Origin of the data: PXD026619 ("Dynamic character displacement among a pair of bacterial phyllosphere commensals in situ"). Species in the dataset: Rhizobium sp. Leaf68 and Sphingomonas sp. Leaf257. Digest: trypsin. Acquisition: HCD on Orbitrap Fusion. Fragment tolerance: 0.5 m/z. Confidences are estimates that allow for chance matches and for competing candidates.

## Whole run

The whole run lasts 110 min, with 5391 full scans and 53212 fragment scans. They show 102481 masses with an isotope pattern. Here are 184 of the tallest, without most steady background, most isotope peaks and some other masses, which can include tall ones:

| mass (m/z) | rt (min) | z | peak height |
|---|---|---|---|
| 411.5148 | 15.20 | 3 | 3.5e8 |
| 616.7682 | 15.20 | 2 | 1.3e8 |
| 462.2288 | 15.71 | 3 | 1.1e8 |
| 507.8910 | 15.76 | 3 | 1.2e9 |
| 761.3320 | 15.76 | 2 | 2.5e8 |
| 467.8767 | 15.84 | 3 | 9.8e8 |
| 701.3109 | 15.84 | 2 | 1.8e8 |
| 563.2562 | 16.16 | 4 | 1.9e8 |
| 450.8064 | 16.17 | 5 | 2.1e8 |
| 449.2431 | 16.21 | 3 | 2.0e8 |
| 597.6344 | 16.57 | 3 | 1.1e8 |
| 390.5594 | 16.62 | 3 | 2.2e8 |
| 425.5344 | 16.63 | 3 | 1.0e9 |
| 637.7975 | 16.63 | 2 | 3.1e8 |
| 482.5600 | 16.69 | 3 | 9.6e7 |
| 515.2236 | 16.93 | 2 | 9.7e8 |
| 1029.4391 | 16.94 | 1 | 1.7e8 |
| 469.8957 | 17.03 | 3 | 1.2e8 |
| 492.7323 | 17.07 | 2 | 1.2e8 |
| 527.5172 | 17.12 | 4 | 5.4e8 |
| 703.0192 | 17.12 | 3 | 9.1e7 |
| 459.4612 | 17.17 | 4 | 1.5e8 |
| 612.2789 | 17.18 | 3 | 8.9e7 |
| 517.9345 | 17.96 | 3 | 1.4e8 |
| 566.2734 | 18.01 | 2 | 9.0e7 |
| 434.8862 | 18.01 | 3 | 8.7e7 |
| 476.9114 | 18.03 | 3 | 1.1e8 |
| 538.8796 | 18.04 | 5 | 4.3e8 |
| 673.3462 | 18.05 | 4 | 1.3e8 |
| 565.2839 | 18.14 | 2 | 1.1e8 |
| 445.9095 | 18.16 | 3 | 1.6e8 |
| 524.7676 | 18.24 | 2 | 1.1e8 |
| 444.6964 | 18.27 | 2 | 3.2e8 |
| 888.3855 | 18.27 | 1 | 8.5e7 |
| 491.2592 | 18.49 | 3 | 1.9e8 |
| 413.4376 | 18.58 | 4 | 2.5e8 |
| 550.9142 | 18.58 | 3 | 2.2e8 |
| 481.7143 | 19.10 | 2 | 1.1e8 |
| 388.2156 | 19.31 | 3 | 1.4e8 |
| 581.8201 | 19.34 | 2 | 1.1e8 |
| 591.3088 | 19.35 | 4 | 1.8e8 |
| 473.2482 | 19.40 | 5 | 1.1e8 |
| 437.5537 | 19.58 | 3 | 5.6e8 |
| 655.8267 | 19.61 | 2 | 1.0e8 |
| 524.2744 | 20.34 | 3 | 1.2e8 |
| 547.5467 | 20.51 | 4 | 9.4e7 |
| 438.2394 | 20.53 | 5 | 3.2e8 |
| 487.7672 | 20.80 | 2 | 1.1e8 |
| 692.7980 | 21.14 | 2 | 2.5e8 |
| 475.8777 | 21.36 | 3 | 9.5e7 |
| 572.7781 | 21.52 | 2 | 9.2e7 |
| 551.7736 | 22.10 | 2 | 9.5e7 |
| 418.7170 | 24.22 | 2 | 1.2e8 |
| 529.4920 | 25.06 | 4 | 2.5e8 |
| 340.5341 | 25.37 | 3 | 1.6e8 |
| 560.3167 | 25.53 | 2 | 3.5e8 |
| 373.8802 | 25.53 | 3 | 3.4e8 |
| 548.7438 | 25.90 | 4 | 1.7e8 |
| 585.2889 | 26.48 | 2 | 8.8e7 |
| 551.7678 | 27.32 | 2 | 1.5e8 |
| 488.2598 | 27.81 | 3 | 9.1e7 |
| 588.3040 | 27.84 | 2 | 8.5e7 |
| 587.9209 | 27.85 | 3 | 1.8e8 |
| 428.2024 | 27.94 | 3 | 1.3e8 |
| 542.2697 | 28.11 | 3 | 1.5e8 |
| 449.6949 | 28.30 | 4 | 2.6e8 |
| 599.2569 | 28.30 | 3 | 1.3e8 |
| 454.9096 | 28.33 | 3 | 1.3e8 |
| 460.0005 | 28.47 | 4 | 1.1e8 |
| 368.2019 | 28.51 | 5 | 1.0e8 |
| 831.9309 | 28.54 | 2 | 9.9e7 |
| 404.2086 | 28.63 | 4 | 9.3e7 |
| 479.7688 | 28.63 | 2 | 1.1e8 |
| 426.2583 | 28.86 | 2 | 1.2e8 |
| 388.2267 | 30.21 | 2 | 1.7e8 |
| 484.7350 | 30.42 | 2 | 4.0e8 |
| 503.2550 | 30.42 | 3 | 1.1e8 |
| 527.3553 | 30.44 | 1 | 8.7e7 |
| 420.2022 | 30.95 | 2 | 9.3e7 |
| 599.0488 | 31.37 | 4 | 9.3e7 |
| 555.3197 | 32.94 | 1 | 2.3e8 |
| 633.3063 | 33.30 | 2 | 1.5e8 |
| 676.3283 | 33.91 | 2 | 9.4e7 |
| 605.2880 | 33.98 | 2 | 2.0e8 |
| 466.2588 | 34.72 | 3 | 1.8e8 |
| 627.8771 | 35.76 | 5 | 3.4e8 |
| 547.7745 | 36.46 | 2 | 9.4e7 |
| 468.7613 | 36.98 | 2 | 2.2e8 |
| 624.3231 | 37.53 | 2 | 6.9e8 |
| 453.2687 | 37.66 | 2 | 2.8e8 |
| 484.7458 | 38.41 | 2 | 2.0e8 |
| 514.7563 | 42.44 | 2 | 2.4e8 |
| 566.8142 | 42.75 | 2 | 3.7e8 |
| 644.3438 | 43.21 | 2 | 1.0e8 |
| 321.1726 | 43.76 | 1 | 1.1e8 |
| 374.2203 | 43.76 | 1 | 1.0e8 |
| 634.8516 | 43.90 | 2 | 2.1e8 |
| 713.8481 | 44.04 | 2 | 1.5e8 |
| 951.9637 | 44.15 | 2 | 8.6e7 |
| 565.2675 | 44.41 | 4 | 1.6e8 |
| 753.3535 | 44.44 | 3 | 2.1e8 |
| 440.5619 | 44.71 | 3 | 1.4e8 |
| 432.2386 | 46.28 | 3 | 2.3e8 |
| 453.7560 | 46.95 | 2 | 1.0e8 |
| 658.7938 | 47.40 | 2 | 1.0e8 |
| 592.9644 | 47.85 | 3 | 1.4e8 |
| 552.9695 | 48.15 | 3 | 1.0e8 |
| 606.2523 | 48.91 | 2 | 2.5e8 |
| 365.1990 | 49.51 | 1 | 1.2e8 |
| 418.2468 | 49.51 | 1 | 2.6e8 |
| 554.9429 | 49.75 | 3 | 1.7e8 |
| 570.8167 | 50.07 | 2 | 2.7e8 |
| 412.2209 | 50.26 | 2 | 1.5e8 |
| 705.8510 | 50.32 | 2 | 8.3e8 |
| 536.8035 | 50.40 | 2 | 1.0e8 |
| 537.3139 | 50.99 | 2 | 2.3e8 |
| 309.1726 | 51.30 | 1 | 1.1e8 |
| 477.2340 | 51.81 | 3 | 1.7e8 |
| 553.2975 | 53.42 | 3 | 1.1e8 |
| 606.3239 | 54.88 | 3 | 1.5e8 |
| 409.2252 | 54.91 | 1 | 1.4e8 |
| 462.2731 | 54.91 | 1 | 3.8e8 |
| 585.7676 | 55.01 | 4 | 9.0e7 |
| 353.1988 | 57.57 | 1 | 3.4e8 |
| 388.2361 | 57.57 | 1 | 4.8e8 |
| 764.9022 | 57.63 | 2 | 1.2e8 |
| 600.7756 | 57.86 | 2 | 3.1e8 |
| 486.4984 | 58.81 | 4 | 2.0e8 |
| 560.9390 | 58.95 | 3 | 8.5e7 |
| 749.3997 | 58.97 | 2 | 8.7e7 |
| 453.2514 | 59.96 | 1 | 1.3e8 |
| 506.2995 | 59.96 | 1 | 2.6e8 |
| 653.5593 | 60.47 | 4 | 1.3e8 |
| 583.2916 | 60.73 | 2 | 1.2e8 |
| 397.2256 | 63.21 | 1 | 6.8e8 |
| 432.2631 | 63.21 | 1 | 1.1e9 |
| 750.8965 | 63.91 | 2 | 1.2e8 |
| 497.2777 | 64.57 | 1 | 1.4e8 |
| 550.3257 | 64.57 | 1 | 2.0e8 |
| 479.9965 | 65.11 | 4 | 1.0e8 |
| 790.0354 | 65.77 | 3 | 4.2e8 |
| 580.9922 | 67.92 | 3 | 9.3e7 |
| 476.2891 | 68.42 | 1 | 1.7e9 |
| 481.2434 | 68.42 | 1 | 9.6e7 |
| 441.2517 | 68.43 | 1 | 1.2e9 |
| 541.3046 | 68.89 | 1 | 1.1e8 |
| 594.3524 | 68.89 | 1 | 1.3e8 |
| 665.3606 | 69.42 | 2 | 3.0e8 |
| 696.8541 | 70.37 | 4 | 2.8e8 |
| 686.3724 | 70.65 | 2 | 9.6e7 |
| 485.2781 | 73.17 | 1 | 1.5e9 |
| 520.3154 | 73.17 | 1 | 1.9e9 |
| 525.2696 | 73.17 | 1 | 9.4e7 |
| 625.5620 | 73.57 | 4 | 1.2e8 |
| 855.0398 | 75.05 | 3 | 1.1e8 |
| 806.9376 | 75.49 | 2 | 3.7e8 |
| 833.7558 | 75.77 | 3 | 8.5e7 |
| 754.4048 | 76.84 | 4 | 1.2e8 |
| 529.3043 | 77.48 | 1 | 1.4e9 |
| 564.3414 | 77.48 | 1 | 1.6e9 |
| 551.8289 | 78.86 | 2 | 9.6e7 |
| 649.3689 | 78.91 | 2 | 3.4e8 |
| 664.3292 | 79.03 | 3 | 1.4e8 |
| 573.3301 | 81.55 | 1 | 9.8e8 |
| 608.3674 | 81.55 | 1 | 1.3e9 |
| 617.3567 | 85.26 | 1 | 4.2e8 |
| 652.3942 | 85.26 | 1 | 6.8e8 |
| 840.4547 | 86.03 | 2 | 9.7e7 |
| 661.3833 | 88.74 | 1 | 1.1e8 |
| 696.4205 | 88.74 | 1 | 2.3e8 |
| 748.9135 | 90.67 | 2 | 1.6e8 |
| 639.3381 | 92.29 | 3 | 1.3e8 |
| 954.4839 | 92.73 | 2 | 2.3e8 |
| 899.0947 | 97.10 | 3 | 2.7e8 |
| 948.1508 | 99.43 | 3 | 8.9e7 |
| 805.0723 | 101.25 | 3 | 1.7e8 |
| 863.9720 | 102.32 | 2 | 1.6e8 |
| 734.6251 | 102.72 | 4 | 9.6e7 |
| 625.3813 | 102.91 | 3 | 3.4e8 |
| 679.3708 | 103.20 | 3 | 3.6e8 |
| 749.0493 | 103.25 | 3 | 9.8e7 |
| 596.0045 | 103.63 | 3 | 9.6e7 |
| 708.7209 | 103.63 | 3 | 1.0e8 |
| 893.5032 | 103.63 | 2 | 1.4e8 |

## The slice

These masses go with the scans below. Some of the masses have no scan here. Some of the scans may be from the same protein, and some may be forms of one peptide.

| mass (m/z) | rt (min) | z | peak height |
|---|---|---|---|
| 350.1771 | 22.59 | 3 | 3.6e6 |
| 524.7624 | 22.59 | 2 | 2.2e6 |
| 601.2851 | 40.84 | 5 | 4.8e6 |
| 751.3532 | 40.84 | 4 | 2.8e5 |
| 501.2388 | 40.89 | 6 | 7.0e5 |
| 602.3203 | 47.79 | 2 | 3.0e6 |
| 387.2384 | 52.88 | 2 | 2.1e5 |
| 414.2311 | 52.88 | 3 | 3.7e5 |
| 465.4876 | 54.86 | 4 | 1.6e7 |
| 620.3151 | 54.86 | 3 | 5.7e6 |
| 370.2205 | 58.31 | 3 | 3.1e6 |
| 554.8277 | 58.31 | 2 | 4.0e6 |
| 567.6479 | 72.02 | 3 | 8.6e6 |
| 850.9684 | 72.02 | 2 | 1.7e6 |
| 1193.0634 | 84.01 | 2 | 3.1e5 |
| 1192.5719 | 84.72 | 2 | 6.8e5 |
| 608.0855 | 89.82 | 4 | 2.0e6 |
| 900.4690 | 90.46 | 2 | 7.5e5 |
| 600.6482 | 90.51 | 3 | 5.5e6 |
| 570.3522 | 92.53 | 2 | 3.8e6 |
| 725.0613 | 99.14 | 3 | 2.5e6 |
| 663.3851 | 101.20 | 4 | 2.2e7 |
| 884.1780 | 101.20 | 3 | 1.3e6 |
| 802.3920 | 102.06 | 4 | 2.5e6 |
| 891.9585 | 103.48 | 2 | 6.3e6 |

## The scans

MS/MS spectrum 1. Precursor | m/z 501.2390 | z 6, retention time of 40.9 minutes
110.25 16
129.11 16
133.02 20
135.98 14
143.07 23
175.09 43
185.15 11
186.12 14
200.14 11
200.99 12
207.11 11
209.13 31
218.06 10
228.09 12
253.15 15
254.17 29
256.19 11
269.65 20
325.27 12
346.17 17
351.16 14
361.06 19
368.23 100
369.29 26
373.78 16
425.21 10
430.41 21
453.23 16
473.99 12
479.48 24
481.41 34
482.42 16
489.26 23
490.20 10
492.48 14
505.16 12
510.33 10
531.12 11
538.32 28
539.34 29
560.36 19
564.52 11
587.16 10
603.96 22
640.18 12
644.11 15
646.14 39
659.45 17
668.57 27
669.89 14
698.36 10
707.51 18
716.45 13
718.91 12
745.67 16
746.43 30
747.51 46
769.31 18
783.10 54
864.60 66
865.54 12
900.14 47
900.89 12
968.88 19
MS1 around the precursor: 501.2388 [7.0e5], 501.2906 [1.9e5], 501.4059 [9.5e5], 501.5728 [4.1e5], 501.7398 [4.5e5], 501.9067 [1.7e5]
Proposed sequence: RPNLGC[Carbamidomethyl]ANLAHAYAGTEEDRDAMKADR, very strong, 99%
Protein: Phosphogluconate dehydratase (edd, A0ABU5LP34, Sphingomonas sanguinis)
Fragment ions:
- 175.09: y1
- 361.06: y3
- 489.26: y4
- 346.17: y6++
- 539.34: y9++
- 603.96: y10++
- 718.91: y12++
- 747.51: y13++
- 783.10: y14++
- 864.60: y15++
- 900.14: y16++
- 646.14: y17+++
- 254.17: b2
- 368.23: b3
- 481.41: b4
- 538.32: b5
- 269.65: b5++
- 698.36: b6
- 351.16: b3-NH3
- 746.43: b14-H2O++
- 129.11: a1
- 510.33: a5
- 769.31: b7 or y21+++
- 135.98: immonium Y
- 369.29: b3 M+1

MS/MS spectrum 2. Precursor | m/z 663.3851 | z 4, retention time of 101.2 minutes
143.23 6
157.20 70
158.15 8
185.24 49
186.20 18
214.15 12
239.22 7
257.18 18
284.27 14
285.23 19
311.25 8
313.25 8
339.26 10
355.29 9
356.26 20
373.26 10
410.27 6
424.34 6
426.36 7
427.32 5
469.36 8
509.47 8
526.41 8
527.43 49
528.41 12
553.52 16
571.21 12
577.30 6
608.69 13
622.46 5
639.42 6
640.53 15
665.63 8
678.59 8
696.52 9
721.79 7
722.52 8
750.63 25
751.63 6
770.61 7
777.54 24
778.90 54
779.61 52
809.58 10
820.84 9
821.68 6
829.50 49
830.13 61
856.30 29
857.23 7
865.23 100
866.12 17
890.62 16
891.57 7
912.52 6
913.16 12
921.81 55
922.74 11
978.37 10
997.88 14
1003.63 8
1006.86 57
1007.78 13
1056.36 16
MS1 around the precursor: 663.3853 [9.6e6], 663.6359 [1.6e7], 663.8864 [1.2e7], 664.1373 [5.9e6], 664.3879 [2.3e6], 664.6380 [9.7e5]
Proposed sequence: AIVNAAVGLLATGGSTNHLIHLPAIAR, very strong, 99%
Protein: Phosphogluconate dehydratase (edd, A0ABU5LP34, Sphingomonas sanguinis)
Fragment ions:
- 527.43: y5
- 640.53: y6
- 777.54: y7
- 890.62: y8
- 1003.63: y9
- 750.63: y14++
- 778.90: y15++
- 829.50: y16++
- 553.52: y16+++
- 865.23: y17++
- 921.81: y18++
- 978.37: y19++
- 1006.86: y20++
- 1056.36: y21++
- 185.24: b2
- 284.27: b3
- 469.36: b5
- 639.42: b7
- 696.52: b8
- 809.58: b9
- 509.47: y5-H2O
- 856.30: y17-H2O++
- 157.20: a2 or y1-H2O
- 571.21: y10++ or y17-H2O+++
- 528.41: y5 M+1
- 891.57: y8 M+1

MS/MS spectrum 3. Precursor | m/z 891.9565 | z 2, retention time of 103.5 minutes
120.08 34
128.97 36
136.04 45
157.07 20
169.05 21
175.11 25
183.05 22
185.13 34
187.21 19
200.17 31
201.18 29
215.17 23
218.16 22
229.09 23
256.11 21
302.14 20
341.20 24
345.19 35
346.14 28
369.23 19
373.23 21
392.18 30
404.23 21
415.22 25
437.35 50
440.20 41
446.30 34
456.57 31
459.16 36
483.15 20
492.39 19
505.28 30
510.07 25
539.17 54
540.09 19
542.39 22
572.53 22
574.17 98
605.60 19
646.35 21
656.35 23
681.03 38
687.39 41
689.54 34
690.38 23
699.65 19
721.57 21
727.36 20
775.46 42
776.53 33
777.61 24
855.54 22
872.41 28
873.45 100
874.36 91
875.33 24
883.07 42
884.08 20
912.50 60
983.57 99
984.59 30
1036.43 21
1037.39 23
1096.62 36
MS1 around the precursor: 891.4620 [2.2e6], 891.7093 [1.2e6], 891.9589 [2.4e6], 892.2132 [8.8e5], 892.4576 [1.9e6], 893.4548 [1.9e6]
Proposed sequence: [Gln->pyro-Glu]-QAYLDLIAHEAETAVR, very strong, 99%
Protein: Phosphogluconate dehydratase (edd, A0ABU5LP34, Sphingomonas sanguinis)
Fragment ions:
- 175.11: y1
- 345.19: y3
- 446.30: y4
- 646.35: y6
- 775.46: y7
- 912.50: y8
- 983.57: y9
- 492.39: y9++
- 1096.62: y10
- 605.60: y11++
- 183.05: b2
- 346.14: b3
- 459.16: b4
- 574.17: b5
- 687.39: b6
- 157.07: y1-H2O
- 883.07: p-H2O++
- 136.04: immonium Y
- 984.59: y9 M+1

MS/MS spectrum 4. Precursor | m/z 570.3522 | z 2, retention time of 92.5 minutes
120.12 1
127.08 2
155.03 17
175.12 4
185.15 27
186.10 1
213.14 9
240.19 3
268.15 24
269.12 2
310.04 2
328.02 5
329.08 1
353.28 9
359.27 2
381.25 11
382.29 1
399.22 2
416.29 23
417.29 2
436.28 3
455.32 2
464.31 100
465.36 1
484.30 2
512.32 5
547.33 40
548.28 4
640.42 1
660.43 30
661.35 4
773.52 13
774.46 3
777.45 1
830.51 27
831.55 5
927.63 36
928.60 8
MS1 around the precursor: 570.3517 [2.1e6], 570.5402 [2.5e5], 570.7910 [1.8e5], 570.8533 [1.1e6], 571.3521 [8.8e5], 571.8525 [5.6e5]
Proposed sequence: IVPGLLMGALR, very strong, 99%
Protein: Phosphogluconate dehydratase (edd, A0ABU5LP34, Sphingomonas sanguinis)
Fragment ions:
- 175.12: y1
- 359.27: y3
- 416.29: y4
- 547.33: y5
- 660.43: y6
- 773.52: y7
- 830.51: y8
- 927.63: y9
- 464.31: y9++
- 213.14: b2
- 185.15: a2
- 417.29: y4 M+1
- 548.28: y5 M+1
- 661.35: y6 M+1
- 774.46: y7 M+1
- 831.55: y8 M+1
- 928.60: y9 M+1

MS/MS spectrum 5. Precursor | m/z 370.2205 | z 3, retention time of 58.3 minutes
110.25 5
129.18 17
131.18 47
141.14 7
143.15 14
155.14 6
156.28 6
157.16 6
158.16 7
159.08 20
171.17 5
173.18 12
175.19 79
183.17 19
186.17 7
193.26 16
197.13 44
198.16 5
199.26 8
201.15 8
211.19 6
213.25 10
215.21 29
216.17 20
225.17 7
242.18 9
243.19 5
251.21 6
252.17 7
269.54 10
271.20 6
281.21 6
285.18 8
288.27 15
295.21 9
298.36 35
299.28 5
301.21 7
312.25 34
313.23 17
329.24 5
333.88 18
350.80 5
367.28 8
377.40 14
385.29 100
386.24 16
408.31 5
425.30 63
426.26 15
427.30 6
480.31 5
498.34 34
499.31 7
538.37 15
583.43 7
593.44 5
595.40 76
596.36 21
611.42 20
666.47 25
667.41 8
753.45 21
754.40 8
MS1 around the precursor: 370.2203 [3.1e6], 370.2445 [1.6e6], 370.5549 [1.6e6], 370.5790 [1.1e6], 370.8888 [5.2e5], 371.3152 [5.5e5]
Proposed sequence: ELLSAGLLHR, very strong, 98%
Protein: Phosphogluconate dehydratase (edd, A0ABU5LP34, Sphingomonas sanguinis)
Fragment ions:
- 175.19: y1
- 312.25: y2
- 425.30: y3
- 538.37: y4
- 595.40: y5
- 298.36: y5++
- 666.47: y6
- 753.45: y7
- 377.40: y7++
- 158.16: y1-NH3
- 295.21: y2-NH3
- 408.31: y3-NH3
- 225.17: b2-H2O
- 215.21: a2
- 333.88: y6++ or b7-H2O++
- 110.25: immonium H
- 426.26: y3 M+1
- 596.36: y5 M+1
- 667.41: y6 M+1
- 754.40: y7 M+1

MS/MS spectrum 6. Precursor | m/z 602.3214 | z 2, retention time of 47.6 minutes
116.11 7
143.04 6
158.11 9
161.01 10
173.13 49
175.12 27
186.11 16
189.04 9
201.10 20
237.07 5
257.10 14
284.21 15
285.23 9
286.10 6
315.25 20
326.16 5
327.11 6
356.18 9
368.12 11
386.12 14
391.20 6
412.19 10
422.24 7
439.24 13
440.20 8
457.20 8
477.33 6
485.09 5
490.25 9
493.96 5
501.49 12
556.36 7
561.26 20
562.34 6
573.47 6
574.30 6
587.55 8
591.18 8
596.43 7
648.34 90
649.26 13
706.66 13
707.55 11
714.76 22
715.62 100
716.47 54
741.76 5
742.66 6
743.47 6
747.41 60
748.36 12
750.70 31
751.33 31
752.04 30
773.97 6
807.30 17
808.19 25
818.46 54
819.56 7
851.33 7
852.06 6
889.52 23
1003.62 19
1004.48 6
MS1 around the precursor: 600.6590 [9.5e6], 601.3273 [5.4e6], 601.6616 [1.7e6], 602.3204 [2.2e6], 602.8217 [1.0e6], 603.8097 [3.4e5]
Proposed sequence: SLNAAVSAVTDR, very strong, 99%
Protein: Phosphogluconate dehydratase (edd, A0ABU5LP34, Sphingomonas sanguinis)
Fragment ions:
- 175.12: y1
- 391.20: y3
- 490.25: y4
- 561.26: y5
- 648.34: y6
- 747.41: y7
- 818.46: y8
- 889.52: y9
- 1003.62: y10
- 201.10: b2
- 315.25: b3
- 386.12: b4
- 457.20: b5
- 556.36: b6
- 158.11: y1-NH3
- 368.12: b4-H2O
- 439.24: b5-H2O
- 173.13: a2
- 562.34: y5 M+1
- 649.26: y6 M+1
- 748.36: y7 M+1
- 819.56: y8 M+1
- 1004.48: y10 M+1

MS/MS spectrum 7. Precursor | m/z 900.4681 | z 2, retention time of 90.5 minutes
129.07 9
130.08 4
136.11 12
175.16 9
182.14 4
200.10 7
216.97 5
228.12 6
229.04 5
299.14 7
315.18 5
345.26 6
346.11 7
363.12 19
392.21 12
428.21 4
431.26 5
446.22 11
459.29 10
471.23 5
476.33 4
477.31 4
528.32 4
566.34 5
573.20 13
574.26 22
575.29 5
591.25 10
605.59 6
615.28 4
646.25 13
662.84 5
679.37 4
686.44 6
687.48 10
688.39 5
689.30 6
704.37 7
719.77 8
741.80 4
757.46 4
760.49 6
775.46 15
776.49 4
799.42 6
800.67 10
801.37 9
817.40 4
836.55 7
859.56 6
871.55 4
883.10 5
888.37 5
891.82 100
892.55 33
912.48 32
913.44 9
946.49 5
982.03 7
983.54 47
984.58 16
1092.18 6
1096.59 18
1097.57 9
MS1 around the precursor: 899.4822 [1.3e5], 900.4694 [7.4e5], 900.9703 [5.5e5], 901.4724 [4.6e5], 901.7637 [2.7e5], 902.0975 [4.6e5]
Relative to scan 3, this peptide measures about 17.02 Da heavier. Shared peaks include scan 3's y1, y4, y6, y7, y8, y9 and y10. Shifted by that mass: scan 3's b2 to 200.10, b3 to 363.12, b4 to 476.33, b5 to 591.25, b6 to 704.37.
Proposed sequence: QAYLDLIAHEAETAVR, very strong, 99%
Protein: Phosphogluconate dehydratase (edd, A0ABU5LP34, Sphingomonas sanguinis)
Fragment ions:
- 175.16: y1
- 446.22: y4
- 575.29: y5
- 646.25: y6
- 775.46: y7
- 912.48: y8
- 983.54: y9
- 1096.59: y10
- 662.84: y12++
- 836.55: y15++
- 200.10: b2
- 363.12: b3
- 476.33: b4
- 591.25: b5
- 704.37: b6
- 817.40: b7
- 888.37: b8
- 428.21: y4-H2O
- 757.46: y7-H2O
- 182.14: b2-H2O
- 346.11: b3-NH3
- 459.29: b4-NH3
- 573.20: b5-H2O
- 574.26: b5-NH3
- 686.44: b6-H2O
- 687.48: b6-NH3
- 799.42: b7-H2O
- 871.55: b8-NH3
- 891.82: p-H2O++
- 136.11: immonium Y
- 688.39: b6-NH3 M+1
- 776.49: y7 M+1
- 913.44: y8 M+1
- 984.58: y9 M+1
- 1097.57: y10 M+1

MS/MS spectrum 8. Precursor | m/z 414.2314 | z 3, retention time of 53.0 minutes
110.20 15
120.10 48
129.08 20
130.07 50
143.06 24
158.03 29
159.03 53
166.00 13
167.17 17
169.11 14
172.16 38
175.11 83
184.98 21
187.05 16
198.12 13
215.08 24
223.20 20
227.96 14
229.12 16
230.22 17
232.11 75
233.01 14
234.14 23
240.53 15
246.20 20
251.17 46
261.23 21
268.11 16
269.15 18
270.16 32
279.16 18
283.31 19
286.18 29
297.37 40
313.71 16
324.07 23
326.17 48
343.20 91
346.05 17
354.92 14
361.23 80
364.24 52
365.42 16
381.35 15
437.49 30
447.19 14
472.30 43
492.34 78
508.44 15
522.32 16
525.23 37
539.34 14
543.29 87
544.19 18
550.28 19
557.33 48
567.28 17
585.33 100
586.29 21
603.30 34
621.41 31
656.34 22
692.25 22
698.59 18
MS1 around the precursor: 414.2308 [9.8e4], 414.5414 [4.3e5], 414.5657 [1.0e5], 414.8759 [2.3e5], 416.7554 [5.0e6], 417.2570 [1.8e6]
Proposed sequence: ERWIIEAPAR, strong, 95%
Protein: Phosphogluconate dehydratase (edd, A0ABU5LP34, Sphingomonas sanguinis)
Fragment ions:
- 175.11: y1
- 246.20: y2
- 343.20: y3
- 172.16: y3++
- 543.29: y5
- 656.34: y6
- 286.18: b2
- 472.30: b3
- 585.33: b4
- 229.12: y2-NH3
- 268.11: b2-H2O
- 269.15: b2-NH3
- 567.28: b4-H2O
- 159.03: immonium W
- 544.19: y5 M+1
- 586.29: b4 M+1

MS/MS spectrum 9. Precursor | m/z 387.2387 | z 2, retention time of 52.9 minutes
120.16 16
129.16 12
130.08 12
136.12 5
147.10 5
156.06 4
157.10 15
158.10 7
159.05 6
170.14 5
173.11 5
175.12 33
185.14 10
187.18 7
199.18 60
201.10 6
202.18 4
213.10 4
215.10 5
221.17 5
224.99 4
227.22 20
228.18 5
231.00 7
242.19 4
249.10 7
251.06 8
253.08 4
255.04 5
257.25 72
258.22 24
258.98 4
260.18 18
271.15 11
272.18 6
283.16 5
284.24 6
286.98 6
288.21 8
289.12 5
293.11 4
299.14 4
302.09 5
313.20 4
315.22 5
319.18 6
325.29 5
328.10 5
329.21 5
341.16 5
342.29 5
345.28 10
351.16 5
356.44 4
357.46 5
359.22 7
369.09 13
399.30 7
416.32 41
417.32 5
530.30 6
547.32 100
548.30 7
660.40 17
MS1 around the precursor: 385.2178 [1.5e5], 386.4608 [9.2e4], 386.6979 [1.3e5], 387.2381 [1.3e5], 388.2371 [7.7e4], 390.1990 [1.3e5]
Against scan 4, this peptide measures about 366.23 Da lighter. Shared peaks include that scan's y1, y3, y4, y5 and y6.
Proposed sequence: LLMGALR, very strong, 99%
Protein: Phosphogluconate dehydratase (edd, A0ABU5LP34, Sphingomonas sanguinis)
Fragment ions:
- 175.12: y1
- 288.21: y2
- 359.22: y3
- 416.32: y4
- 547.32: y5
- 660.40: y6
- 227.22: b2
- 157.10: y1-H2O
- 271.15: y2-NH3
- 399.30: y4-NH3
- 530.30: y5-NH3
- 199.18: a2
- 417.32: y4 M+1
- 548.30: y5 M+1

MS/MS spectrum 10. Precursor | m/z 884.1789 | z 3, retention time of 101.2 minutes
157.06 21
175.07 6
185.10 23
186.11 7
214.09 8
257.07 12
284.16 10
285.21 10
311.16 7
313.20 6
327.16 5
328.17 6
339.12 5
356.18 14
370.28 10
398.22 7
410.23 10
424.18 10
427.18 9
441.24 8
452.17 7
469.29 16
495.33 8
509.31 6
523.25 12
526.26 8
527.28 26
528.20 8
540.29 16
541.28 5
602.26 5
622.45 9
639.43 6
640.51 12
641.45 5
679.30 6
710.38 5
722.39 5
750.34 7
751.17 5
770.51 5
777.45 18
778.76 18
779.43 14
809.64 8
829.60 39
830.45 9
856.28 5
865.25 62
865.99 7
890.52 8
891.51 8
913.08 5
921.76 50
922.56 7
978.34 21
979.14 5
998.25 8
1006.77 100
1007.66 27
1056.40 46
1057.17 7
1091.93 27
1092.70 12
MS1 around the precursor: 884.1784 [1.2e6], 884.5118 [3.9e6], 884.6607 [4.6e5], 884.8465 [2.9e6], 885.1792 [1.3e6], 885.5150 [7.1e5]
Same neutral mass as scan 2, at another charge and at about the same time. Shared peaks include scan 2's y14++, y15++, y16++, y17++, y18++, y19++, y20++ and y21++.
Proposed sequence: AIVNAAVGLLATGGSTNHLIHLPAIAR, very strong, 99%
Protein: Phosphogluconate dehydratase (edd, A0ABU5LP34, Sphingomonas sanguinis)
Fragment ions:
- 175.07: y1
- 527.28: y5
- 640.51: y6
- 777.45: y7
- 890.52: y8
- 750.34: y14++
- 778.76: y15++
- 829.60: y16++
- 865.25: y17++
- 921.76: y18++
- 978.34: y19++
- 1006.77: y20++
- 1056.40: y21++
- 1091.93: y22++
- 185.10: b2
- 284.16: b3
- 398.22: b4
- 469.29: b5
- 540.29: b6
- 922.56: b10
- 509.31: y5-H2O
- 452.17: b5-NH3
- 523.25: b6-NH3
- 679.30: b8-NH3
- 441.24: a5
- 157.06: y1-H2O or a2
- 622.45: y6-H2O or b7-NH3
- 528.20: y5 M+1
- 541.28: b6 M+1
- 641.45: y6 M+1

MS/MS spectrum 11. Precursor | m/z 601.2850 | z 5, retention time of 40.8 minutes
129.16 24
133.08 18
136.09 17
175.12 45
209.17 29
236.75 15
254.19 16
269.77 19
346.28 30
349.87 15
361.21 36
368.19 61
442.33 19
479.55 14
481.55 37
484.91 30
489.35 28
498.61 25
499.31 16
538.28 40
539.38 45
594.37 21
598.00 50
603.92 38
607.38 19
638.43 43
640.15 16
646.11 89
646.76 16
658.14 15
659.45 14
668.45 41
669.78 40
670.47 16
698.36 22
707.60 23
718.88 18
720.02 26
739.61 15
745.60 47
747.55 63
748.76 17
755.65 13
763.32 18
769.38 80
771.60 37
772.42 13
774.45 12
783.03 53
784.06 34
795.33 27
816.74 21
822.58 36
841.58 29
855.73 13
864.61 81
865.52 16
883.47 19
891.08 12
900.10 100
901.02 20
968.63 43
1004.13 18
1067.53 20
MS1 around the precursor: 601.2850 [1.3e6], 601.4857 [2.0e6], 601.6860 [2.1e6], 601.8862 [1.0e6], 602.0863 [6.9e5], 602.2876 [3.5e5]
The same neutral mass as scan 1, at another charge and at about the same time. Recurring here: that scan's y9++, y10++, y12++, y13++, y14++, y15++, y16++ and y17+++.
Proposed sequence: RPNLGC[Carbamidomethyl]ANLAHAYAGTEEDRDAMKADR, very strong, 99%
Protein: Phosphogluconate dehydratase (edd, A0ABU5LP34, Sphingomonas sanguinis)
Fragment ions:
- 175.12: y1
- 361.21: y3
- 489.35: y4
- 346.28: y6++
- 539.38: y9++
- 603.92: y10++
- 668.45: y11++
- 718.88: y12++
- 747.55: y13++
- 783.03: y14++
- 864.61: y15++
- 900.10: y16++
- 968.63: y17++
- 646.11: y17+++
- 1004.13: y18++
- 669.78: y18+++
- 707.60: y19+++
- 745.60: y20+++
- 822.58: y22+++
- 841.58: y23+++
- 254.19: b2
- 368.19: b3
- 538.28: b5
- 269.77: b5++
- 698.36: b6
- 349.87: b6++
- 769.38: b7
- 883.47: b8
- 442.33: b8++
- 1067.53: b10
- 638.43: b12++
- 720.02: b13++
- 755.65: b14++
- 771.60: b21+++
- 795.33: b22+++
- 129.16: a1
- 598.00: p-H2O^5
- 136.09: immonium Y

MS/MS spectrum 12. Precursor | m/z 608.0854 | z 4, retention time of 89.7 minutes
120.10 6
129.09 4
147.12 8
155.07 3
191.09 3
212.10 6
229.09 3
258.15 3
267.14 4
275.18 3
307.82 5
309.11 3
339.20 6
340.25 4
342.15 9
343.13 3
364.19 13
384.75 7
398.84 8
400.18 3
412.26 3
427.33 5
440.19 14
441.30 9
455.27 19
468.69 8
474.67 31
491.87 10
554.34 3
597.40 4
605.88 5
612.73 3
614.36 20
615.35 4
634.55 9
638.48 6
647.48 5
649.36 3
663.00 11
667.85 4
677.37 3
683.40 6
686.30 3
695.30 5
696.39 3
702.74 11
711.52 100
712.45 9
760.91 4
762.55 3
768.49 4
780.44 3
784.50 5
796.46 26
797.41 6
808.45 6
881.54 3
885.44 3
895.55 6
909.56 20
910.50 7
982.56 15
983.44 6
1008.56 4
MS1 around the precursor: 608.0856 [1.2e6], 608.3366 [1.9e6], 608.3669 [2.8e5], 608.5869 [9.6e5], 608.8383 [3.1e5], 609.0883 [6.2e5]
Proposed sequence: FGHLPMILVPGGPMPTGLPNKQK, very strong, 99%
Protein: Phosphogluconate dehydratase (edd, A0ABU5LP34, Sphingomonas sanguinis)
Fragment ions:
- 147.12: y1
- 275.18: y2
- 614.36: y5
- 364.19: y6++
- 784.50: y7
- 885.44: y8
- 982.56: y9
- 491.87: y9++
- 605.88: y11++
- 634.55: y12++
- 663.00: y13++
- 711.52: y14++
- 474.67: y14+++
- 760.91: y15++
- 342.15: b3
- 455.27: b4
- 683.40: b6
- 796.46: b7
- 909.56: b8
- 1008.56: b9
- 258.15: y2-NH3
- 881.54: a8
- 615.35: y5 M+1
- 797.41: b7 M+1
- 910.50: b8 M+1
- 983.44: y9 M+1

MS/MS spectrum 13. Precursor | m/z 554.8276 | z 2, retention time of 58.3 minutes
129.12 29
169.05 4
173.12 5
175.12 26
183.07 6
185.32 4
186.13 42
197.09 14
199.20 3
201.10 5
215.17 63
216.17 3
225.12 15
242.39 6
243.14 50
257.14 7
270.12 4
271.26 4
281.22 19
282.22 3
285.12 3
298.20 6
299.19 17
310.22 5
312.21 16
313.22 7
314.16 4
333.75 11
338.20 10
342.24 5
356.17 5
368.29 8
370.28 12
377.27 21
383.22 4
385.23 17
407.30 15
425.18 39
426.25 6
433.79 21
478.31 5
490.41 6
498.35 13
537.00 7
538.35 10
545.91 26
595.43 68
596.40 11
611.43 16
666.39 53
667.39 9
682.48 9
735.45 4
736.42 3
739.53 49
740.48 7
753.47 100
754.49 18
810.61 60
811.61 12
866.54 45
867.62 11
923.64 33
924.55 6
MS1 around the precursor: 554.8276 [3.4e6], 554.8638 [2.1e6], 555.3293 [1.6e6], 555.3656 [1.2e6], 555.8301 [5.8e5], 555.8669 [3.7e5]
Same neutral mass as scan 5, in a different charge state and at about the same time. Shared peaks include that scan's y2, y3, y4, y5, y5++, y6, y7 and y7++.
Proposed sequence: ELLSAGLLHR, very strong, 99%
Protein: Phosphogluconate dehydratase (edd, A0ABU5LP34, Sphingomonas sanguinis)
Fragment ions:
- 175.12: y1
- 312.21: y2
- 425.18: y3
- 538.35: y4
- 595.43: y5
- 298.20: y5++
- 666.39: y6
- 333.75: y6++
- 753.47: y7
- 377.27: y7++
- 866.54: y8
- 433.79: y8++
- 490.41: y9++
- 243.14: b2
- 356.17: b3
- 407.30: y3-H2O
- 735.45: y7-H2O
- 225.12: b2-H2O
- 338.20: b3-H2O
- 215.17: a2
- 545.91: p-H2O++
- 596.40: y5 M+1
- 667.39: y6 M+1
- 754.49: y7 M+1
- 867.62: y8 M+1

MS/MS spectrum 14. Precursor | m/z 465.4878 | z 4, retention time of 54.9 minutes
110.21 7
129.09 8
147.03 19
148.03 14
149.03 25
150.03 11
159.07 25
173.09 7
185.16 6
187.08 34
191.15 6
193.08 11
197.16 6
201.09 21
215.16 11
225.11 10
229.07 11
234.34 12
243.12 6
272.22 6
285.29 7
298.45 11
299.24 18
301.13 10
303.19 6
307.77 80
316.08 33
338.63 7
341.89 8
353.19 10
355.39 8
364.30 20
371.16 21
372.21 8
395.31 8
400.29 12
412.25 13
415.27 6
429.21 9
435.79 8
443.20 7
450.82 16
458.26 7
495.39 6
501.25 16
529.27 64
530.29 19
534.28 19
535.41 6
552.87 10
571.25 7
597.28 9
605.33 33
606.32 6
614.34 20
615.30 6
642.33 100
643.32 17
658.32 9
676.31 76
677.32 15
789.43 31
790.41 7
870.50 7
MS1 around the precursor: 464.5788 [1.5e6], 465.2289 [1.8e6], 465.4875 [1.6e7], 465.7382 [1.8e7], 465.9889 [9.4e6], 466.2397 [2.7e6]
Proposed sequence: AGRDELLDAEIAAYHSK, very strong, 99%
Protein: Phosphogluconate dehydratase (edd, A0ABU5LP34, Sphingomonas sanguinis)
Fragment ions:
- 147.03: y1
- 371.16: y3
- 534.28: y4
- 605.33: y5
- 303.19: y5++
- 676.31: y6
- 338.63: y6++
- 789.43: y7
- 395.31: y7++
- 495.39: y9++
- 552.87: y10++
- 285.29: b3
- 400.29: b4
- 201.09: b4++
- 529.27: b5
- 642.33: b6
- 870.50: b8
- 435.79: b8++
- 353.19: y3-H2O
- 658.32: y6-H2O
- 450.82: y8-H2O++
- 501.25: a5
- 614.34: a6
- 110.21: immonium H
- 530.29: b5 M+1
- 535.41: y4 M+1
- 606.32: y5 M+1
- 643.32: b6 M+1
- 677.32: y6 M+1
- 790.41: y7 M+1

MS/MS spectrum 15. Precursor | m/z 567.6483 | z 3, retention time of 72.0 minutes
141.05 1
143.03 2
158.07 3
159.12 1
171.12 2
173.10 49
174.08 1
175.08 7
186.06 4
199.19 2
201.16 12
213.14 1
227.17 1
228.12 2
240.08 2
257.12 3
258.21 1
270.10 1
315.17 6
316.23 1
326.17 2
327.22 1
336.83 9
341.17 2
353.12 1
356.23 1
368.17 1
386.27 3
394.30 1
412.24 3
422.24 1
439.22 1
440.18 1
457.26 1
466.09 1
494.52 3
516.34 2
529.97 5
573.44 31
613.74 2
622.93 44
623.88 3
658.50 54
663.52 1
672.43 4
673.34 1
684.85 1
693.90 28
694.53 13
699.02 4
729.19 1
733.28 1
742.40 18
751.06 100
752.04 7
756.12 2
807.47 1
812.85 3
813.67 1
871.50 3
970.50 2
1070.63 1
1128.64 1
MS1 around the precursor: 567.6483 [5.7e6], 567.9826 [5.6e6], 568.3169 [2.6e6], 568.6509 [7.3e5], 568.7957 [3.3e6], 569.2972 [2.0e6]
Compared with scan 6, this peptide measures about 497.29 Da heavier. The peaks in common include scan 6's b2, b3, b4 and y1.
Proposed sequence: SLNAAVSAVTDRVIER, very strong, 99%
Protein: Phosphogluconate dehydratase (edd, A0ABU5LP34, Sphingomonas sanguinis)
Fragment ions:
- 175.08: y1
- 672.43: y5
- 336.83: y5++
- 494.52: y8++
- 529.97: y9++
- 573.44: y10++
- 622.93: y11++
- 658.50: y12++
- 693.90: y13++
- 751.06: y14++
- 201.16: b2
- 315.17: b3
- 386.27: b4
- 871.50: y7-NH3
- 173.10: a2
- 742.40: y14-NH3++ or y14-H2O++
- 673.34: y5 M+1

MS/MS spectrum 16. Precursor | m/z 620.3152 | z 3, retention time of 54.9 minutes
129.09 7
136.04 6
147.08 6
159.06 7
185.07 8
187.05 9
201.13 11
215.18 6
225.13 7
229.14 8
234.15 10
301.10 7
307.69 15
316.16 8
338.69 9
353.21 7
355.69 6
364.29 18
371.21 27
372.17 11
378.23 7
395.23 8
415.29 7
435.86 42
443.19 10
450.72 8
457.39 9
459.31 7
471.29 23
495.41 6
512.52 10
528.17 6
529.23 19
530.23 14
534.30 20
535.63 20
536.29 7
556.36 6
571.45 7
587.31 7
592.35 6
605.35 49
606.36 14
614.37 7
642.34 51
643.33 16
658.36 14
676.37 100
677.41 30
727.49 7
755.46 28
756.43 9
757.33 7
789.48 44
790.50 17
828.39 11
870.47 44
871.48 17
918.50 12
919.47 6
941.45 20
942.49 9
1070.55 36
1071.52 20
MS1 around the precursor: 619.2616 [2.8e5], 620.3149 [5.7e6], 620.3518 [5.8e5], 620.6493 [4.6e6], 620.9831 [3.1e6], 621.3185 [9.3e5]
Same neutral mass as scan 14, in a different charge state and at about the same time. Recurring here: that scan's y3, y4, y5, y6, y6++, y7, y7++ and y9++.
Proposed sequence: AGRDELLDAEIAAYHSK, very strong, 99%
Protein: Phosphogluconate dehydratase (edd, A0ABU5LP34, Sphingomonas sanguinis)
Fragment ions:
- 147.08: y1
- 234.15: y2
- 371.21: y3
- 534.30: y4
- 605.35: y5
- 676.37: y6
- 338.69: y6++
- 789.48: y7
- 395.23: y7++
- 918.50: y8
- 495.41: y9++
- 529.23: b5
- 642.34: b6
- 755.46: b7
- 378.23: b7++
- 870.47: b8
- 435.86: b8++
- 941.45: b9
- 471.29: b9++
- 1070.55: b10
- 535.63: b10++
- 592.35: b11++
- 353.21: y3-H2O
- 587.31: y5-H2O
- 658.36: y6-H2O
- 450.72: y8-H2O++
- 727.49: a7
- 136.04: immonium Y
- 606.36: y5 M+1
- 643.33: b6 M+1
- 677.41: y6 M+1
- 756.43: b7 M+1
- 790.50: y7 M+1
- 871.48: b8 M+1
- 919.47: y8 M+1
- 942.49: b9 M+1
- 1071.52: b10 M+1

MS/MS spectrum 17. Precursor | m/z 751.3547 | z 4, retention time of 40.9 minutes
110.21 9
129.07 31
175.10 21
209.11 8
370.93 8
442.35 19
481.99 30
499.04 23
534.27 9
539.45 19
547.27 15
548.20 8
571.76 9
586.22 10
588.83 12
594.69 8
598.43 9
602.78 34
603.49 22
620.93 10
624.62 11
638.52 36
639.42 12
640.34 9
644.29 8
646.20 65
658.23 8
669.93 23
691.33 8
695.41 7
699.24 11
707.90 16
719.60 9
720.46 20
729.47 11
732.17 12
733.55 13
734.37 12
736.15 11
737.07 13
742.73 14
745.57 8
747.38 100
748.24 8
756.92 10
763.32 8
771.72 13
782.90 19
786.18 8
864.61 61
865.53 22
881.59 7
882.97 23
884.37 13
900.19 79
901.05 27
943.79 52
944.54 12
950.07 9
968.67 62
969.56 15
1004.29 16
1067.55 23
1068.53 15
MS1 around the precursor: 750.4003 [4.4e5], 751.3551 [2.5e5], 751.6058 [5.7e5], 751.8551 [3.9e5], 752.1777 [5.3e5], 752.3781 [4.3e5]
Same neutral mass as scan 1, at another charge and at about the same time. The peaks in common include that scan's y1, y9++, y13++, y14++, y15++, y16++ and y17+++.
Proposed sequence: RPNLGC[Carbamidomethyl]ANLAHAYAGTEEDRDAMKADR, very strong, 99%
Protein: Phosphogluconate dehydratase (edd, A0ABU5LP34, Sphingomonas sanguinis)
Fragment ions:
- 175.10: y1
- 691.33: y6
- 481.99: y8++
- 539.45: y9++
- 747.38: y13++
- 782.90: y14++
- 864.61: y15++
- 900.19: y16++
- 968.67: y17++
- 646.20: y17+++
- 1004.29: y18++
- 669.93: y18+++
- 745.57: y20+++
- 442.35: b8++
- 1067.55: b10
- 534.27: b10++
- 602.78: b11++
- 638.52: b12++
- 881.59: b24+++
- 129.07: a1
- 110.21: immonium H
- 1068.53: b10 M+1

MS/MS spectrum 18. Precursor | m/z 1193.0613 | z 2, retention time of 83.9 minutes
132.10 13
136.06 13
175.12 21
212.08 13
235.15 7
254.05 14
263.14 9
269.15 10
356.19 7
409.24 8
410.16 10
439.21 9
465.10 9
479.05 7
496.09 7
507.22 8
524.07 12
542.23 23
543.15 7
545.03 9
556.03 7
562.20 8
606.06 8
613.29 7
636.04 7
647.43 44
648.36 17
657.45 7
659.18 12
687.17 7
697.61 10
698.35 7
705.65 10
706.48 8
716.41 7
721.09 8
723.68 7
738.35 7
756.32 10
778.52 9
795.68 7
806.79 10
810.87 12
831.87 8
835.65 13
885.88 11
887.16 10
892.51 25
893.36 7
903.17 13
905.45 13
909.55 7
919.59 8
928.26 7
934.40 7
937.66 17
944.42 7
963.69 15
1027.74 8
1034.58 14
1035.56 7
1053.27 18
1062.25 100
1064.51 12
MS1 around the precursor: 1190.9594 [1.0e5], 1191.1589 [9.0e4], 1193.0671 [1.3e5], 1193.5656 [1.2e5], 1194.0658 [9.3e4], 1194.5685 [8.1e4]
Proposed sequence: VYPNGSADVN[Deamidated]GFEAAGGMPYVIR, weak, 50%; else VYPN[Deamidated]GSADVNGFEAAGGMPYVIR, weak, 40%
Protein: Phosphogluconate dehydratase (edd, A0ABU5LP34, Sphingomonas sanguinis)
Fragment ions (best match):
- 175.12: y1
- 647.43: y5
- 778.52: y6
- 892.51: y8
- 963.69: y9
- 1034.58: y10
- 1062.25: y21++
- 263.14: b2
- 235.15: a2
- 136.06: immonium Y
- 648.36: y5 M+1
- 893.36: y8 M+1
- 1035.56: y10 M+1

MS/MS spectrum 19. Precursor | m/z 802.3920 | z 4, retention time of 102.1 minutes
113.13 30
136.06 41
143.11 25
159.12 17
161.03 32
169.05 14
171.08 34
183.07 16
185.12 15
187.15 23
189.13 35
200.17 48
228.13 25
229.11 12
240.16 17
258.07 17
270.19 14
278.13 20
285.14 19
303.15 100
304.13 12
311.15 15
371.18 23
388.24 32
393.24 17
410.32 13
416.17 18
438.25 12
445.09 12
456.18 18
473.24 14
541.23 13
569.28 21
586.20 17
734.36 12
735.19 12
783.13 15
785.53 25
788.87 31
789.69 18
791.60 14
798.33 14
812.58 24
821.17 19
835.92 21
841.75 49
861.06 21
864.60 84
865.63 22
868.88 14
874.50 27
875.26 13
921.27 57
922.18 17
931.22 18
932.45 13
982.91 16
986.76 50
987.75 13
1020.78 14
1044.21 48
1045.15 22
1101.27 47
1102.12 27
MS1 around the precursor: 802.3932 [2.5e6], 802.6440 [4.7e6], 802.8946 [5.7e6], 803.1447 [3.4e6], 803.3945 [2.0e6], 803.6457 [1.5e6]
Proposed sequence: GMNIGIVSAYNDMLSAHAVYYRYPELMK, very strong, 99%
Protein: Phosphogluconate dehydratase (edd, A0ABU5LP34, Sphingomonas sanguinis)
Fragment ions:
- 278.13: y2
- 785.53: y12++
- 821.17: y13++
- 864.60: y14++
- 921.27: y15++
- 986.76: y16++
- 1044.21: y17++
- 1101.27: y18++
- 788.87: y19+++
- 841.75: y21+++
- 189.13: b2
- 303.15: b3
- 416.17: b4
- 473.24: b5
- 586.20: b6
- 171.08: b2-H2O
- 285.14: b3-H2O
- 456.18: b5-NH3
- 569.28: b6-NH3
- 161.03: a2
- 136.06: immonium Y

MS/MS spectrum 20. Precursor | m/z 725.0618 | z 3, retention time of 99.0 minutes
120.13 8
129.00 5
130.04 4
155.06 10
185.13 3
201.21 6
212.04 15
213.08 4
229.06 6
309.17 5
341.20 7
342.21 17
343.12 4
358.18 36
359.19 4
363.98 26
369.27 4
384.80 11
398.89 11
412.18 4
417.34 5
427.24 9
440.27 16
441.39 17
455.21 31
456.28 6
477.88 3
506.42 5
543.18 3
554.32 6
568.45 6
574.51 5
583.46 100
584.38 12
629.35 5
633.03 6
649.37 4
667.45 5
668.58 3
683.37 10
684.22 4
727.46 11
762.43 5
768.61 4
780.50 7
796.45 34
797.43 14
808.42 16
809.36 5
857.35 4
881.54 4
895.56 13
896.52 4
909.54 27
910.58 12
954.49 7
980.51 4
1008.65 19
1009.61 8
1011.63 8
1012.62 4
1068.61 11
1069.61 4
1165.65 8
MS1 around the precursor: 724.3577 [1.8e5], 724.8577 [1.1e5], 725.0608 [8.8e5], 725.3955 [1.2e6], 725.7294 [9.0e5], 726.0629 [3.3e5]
Compared with scan 12, the neutral mass is about 256.15 Da lighter. Shared peaks include that scan's b3, b6, b7, b8 and b9. Shifted by that mass, divided by the ion's charge: scan 12's y5 to 358.18 (y3 here), y8 to 629.35 (y6 here), y9++ to 363.98 (y7++ here), y11++ to 477.88 (y9++ here), y12++ to 506.42 (y10++ here).
Proposed sequence: FGHLPMILVPGGPMPTGLPNK, very strong, 99%
Protein: Phosphogluconate dehydratase (edd, A0ABU5LP34, Sphingomonas sanguinis)
Fragment ions:
- 358.18: y3
- 629.35: y6
- 363.98: y7++
- 857.35: y8
- 954.49: y9
- 477.88: y9++
- 1011.63: y10
- 506.42: y10++
- 1068.61: y11
- 1165.65: y12
- 583.46: y12++
- 633.03: y13++
- 342.21: b3
- 683.37: b6
- 796.45: b7
- 398.89: b7++
- 909.54: b8
- 1008.65: b9
- 341.20: y3-NH3
- 427.24: a4
- 881.54: a8
- 455.21: b4 or b8++
- 120.13: immonium F
- 359.19: y3 M+1
- 684.22: b6 M+1
- 797.43: b7 M+1
- 910.58: b8 M+1
- 1009.61: b9 M+1
- 1012.62: y10 M+1
- 1069.61: y11 M+1

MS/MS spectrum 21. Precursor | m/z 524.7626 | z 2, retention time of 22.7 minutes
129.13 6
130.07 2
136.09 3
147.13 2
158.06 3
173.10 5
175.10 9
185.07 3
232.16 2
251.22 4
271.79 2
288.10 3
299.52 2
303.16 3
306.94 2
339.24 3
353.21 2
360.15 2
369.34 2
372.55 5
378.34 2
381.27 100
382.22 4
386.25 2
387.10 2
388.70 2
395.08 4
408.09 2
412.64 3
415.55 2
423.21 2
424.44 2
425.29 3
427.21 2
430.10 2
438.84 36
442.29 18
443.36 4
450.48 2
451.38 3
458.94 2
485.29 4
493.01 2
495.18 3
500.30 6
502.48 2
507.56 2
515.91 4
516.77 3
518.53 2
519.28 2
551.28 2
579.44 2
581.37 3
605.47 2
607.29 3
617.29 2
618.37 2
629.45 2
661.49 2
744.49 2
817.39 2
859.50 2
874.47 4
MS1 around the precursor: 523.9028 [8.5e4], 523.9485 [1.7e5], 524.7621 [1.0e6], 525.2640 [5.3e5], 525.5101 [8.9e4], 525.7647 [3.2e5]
Proposed sequence: GDDYRPLGR, strong, 90%
Protein: Phosphogluconate dehydratase (edd, A0ABU5LP34, Sphingomonas sanguinis)
Fragment ions:
- 175.10: y1
- 232.16: y2
- 442.29: y4
- 381.27: y6++
- 438.84: y7++
- 173.10: b2
- 288.10: b3
- 607.29: b5
- 817.39: b7
- 874.47: b8
- 425.29: y4-NH3
- 581.37: y5-NH3
- 744.49: y6-NH3
- 423.21: a4
- 136.09: immonium Y
- 443.36: y4 M+1

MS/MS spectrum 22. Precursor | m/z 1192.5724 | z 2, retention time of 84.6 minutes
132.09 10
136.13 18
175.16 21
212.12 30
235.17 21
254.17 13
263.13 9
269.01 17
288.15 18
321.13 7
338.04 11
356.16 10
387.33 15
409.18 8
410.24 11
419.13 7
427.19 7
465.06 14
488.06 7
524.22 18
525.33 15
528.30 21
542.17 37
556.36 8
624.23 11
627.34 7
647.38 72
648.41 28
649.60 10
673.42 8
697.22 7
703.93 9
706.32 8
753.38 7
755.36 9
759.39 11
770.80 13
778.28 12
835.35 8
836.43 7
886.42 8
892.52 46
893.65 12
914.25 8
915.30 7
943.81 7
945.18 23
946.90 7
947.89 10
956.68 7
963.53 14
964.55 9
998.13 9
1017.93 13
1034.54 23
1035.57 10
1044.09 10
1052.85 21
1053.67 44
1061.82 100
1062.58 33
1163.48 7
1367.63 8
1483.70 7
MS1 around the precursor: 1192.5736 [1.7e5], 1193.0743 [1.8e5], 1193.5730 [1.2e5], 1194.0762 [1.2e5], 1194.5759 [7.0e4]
Proposed sequence: VYPNGSADVNGFEAAGGMPYVIR, very strong, 99%
Protein: Phosphogluconate dehydratase (edd, A0ABU5LP34, Sphingomonas sanguinis)
Fragment ions:
- 175.16: y1
- 288.15: y2
- 387.33: y3
- 647.38: y5
- 835.35: y7
- 892.52: y8
- 963.53: y9
- 1034.54: y10
- 1163.48: y11
- 1367.63: y13
- 1061.82: y21++
- 263.13: b2
- 946.90: y19-H2O++
- 886.42: b9-NH3
- 235.17: a2
- 136.13: immonium Y
- 648.41: y5 M+1
- 893.65: y8 M+1
- 964.55: y9 M+1
- 1035.57: y10 M+1

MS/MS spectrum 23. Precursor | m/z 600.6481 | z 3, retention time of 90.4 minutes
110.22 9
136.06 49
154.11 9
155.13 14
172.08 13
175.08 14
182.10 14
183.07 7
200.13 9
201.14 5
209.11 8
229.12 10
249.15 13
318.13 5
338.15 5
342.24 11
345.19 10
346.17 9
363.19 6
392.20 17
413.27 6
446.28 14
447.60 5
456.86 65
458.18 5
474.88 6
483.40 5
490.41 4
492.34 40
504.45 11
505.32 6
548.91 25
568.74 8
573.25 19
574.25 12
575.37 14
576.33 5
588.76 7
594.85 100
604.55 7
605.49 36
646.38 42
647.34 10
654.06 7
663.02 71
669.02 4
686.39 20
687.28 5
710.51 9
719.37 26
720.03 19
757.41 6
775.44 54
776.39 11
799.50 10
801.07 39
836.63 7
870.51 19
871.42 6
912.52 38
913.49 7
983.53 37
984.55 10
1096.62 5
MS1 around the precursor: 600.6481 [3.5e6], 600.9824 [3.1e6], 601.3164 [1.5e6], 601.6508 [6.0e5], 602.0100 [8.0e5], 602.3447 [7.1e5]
The same neutral mass as scan 7, at another charge and at about the same time. Recurring here: scan 7's y5, y6, y7, y8, y9, y10, y12++ and y15++.
Proposed sequence: QAYLDLIAHEAETAVR, very strong, 99%
Protein: Phosphogluconate dehydratase (edd, A0ABU5LP34, Sphingomonas sanguinis)
Fragment ions:
- 175.08: y1
- 446.28: y4
- 575.37: y5
- 646.38: y6
- 775.44: y7
- 912.52: y8
- 456.86: y8++
- 983.53: y9
- 492.34: y9++
- 1096.62: y10
- 548.91: y10++
- 605.49: y11++
- 663.02: y12++
- 801.07: y14++
- 836.63: y15++
- 200.13: b2
- 363.19: b3
- 757.41: y7-H2O
- 483.40: y9-H2O++
- 654.06: y12-H2O++
- 710.51: y13-H2O++
- 458.18: b4-H2O
- 573.25: b5-H2O
- 686.39: b6-H2O
- 799.50: b7-H2O
- 870.51: b8-H2O
- 504.45: b9-H2O++
- 568.74: b10-H2O++
- 669.02: b12-H2O++
- 172.08: a2
- 182.10: b2-H2O or b3++
- 345.19: y3 or b3-H2O
- 719.37: y13++ or b13-H2O++
- 594.85: p-H2O+++
- 110.22: immonium H
- 136.06: immonium Y
- 576.33: y5 M+1
- 647.34: y6 M+1
- 776.39: y7 M+1
- 871.42: b8-H2O M+1
- 913.49: y8 M+1
- 984.55: y9 M+1

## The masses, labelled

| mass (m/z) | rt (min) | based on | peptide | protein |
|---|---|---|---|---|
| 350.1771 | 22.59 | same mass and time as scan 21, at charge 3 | GDDYRPLGR | edd |
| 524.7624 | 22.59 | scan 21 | GDDYRPLGR | edd |
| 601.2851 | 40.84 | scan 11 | RPNLGC[Carbamidomethyl]ANLAHAYAGTEEDRDAMKADR | edd |
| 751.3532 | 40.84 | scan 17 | RPNLGC[Carbamidomethyl]ANLAHAYAGTEEDRDAMKADR | edd |
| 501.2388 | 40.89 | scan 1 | RPNLGC[Carbamidomethyl]ANLAHAYAGTEEDRDAMKADR | edd |
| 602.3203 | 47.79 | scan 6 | SLNAAVSAVTDR | edd |
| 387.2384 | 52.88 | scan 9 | LLMGALR | edd |
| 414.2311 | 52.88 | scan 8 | ERWIIEAPAR | edd |
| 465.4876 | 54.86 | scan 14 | AGRDELLDAEIAAYHSK | edd |
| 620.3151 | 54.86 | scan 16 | AGRDELLDAEIAAYHSK | edd |
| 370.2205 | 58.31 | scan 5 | ELLSAGLLHR | edd |
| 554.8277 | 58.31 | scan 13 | ELLSAGLLHR | edd |
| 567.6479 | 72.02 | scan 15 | SLNAAVSAVTDRVIER | edd |
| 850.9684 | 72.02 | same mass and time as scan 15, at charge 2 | SLNAAVSAVTDRVIER | edd |
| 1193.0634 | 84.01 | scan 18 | VYPNGSADVN[Deamidated]GFEAAGGMPYVIR (uncertain) | edd |
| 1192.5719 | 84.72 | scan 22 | VYPNGSADVNGFEAAGGMPYVIR | edd |
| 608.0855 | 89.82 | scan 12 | FGHLPMILVPGGPMPTGLPNKQK | edd |
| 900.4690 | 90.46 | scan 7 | QAYLDLIAHEAETAVR | edd |
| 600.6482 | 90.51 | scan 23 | QAYLDLIAHEAETAVR | edd |
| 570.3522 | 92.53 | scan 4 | IVPGLLMGALR | edd |
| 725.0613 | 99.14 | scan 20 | FGHLPMILVPGGPMPTGLPNK | edd |
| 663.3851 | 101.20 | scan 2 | AIVNAAVGLLATGGSTNHLIHLPAIAR | edd |
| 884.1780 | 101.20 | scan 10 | AIVNAAVGLLATGGSTNHLIHLPAIAR | edd |
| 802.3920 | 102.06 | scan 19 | GMNIGIVSAYNDMLSAHAVYYRYPELMK | edd |
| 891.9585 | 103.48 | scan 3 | [Gln->pyro-Glu]-QAYLDLIAHEAETAVR | edd |

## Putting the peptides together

- Scans 1, 2, 3, 4, 5, 6, 7, 8, 9, 10, 11, 12, 13, 14, 15, 16, 17, 18, 19, 20, 21, 22 and 23: 15 peptides of Phosphogluconate dehydratase (edd, A0ABU5LP34, Sphingomonas sanguinis). These scans cover residues 2-17, 23-93, 158-191, 203-219, 273-281, 287-313, 337-369 and 440-449 of its 605 residues.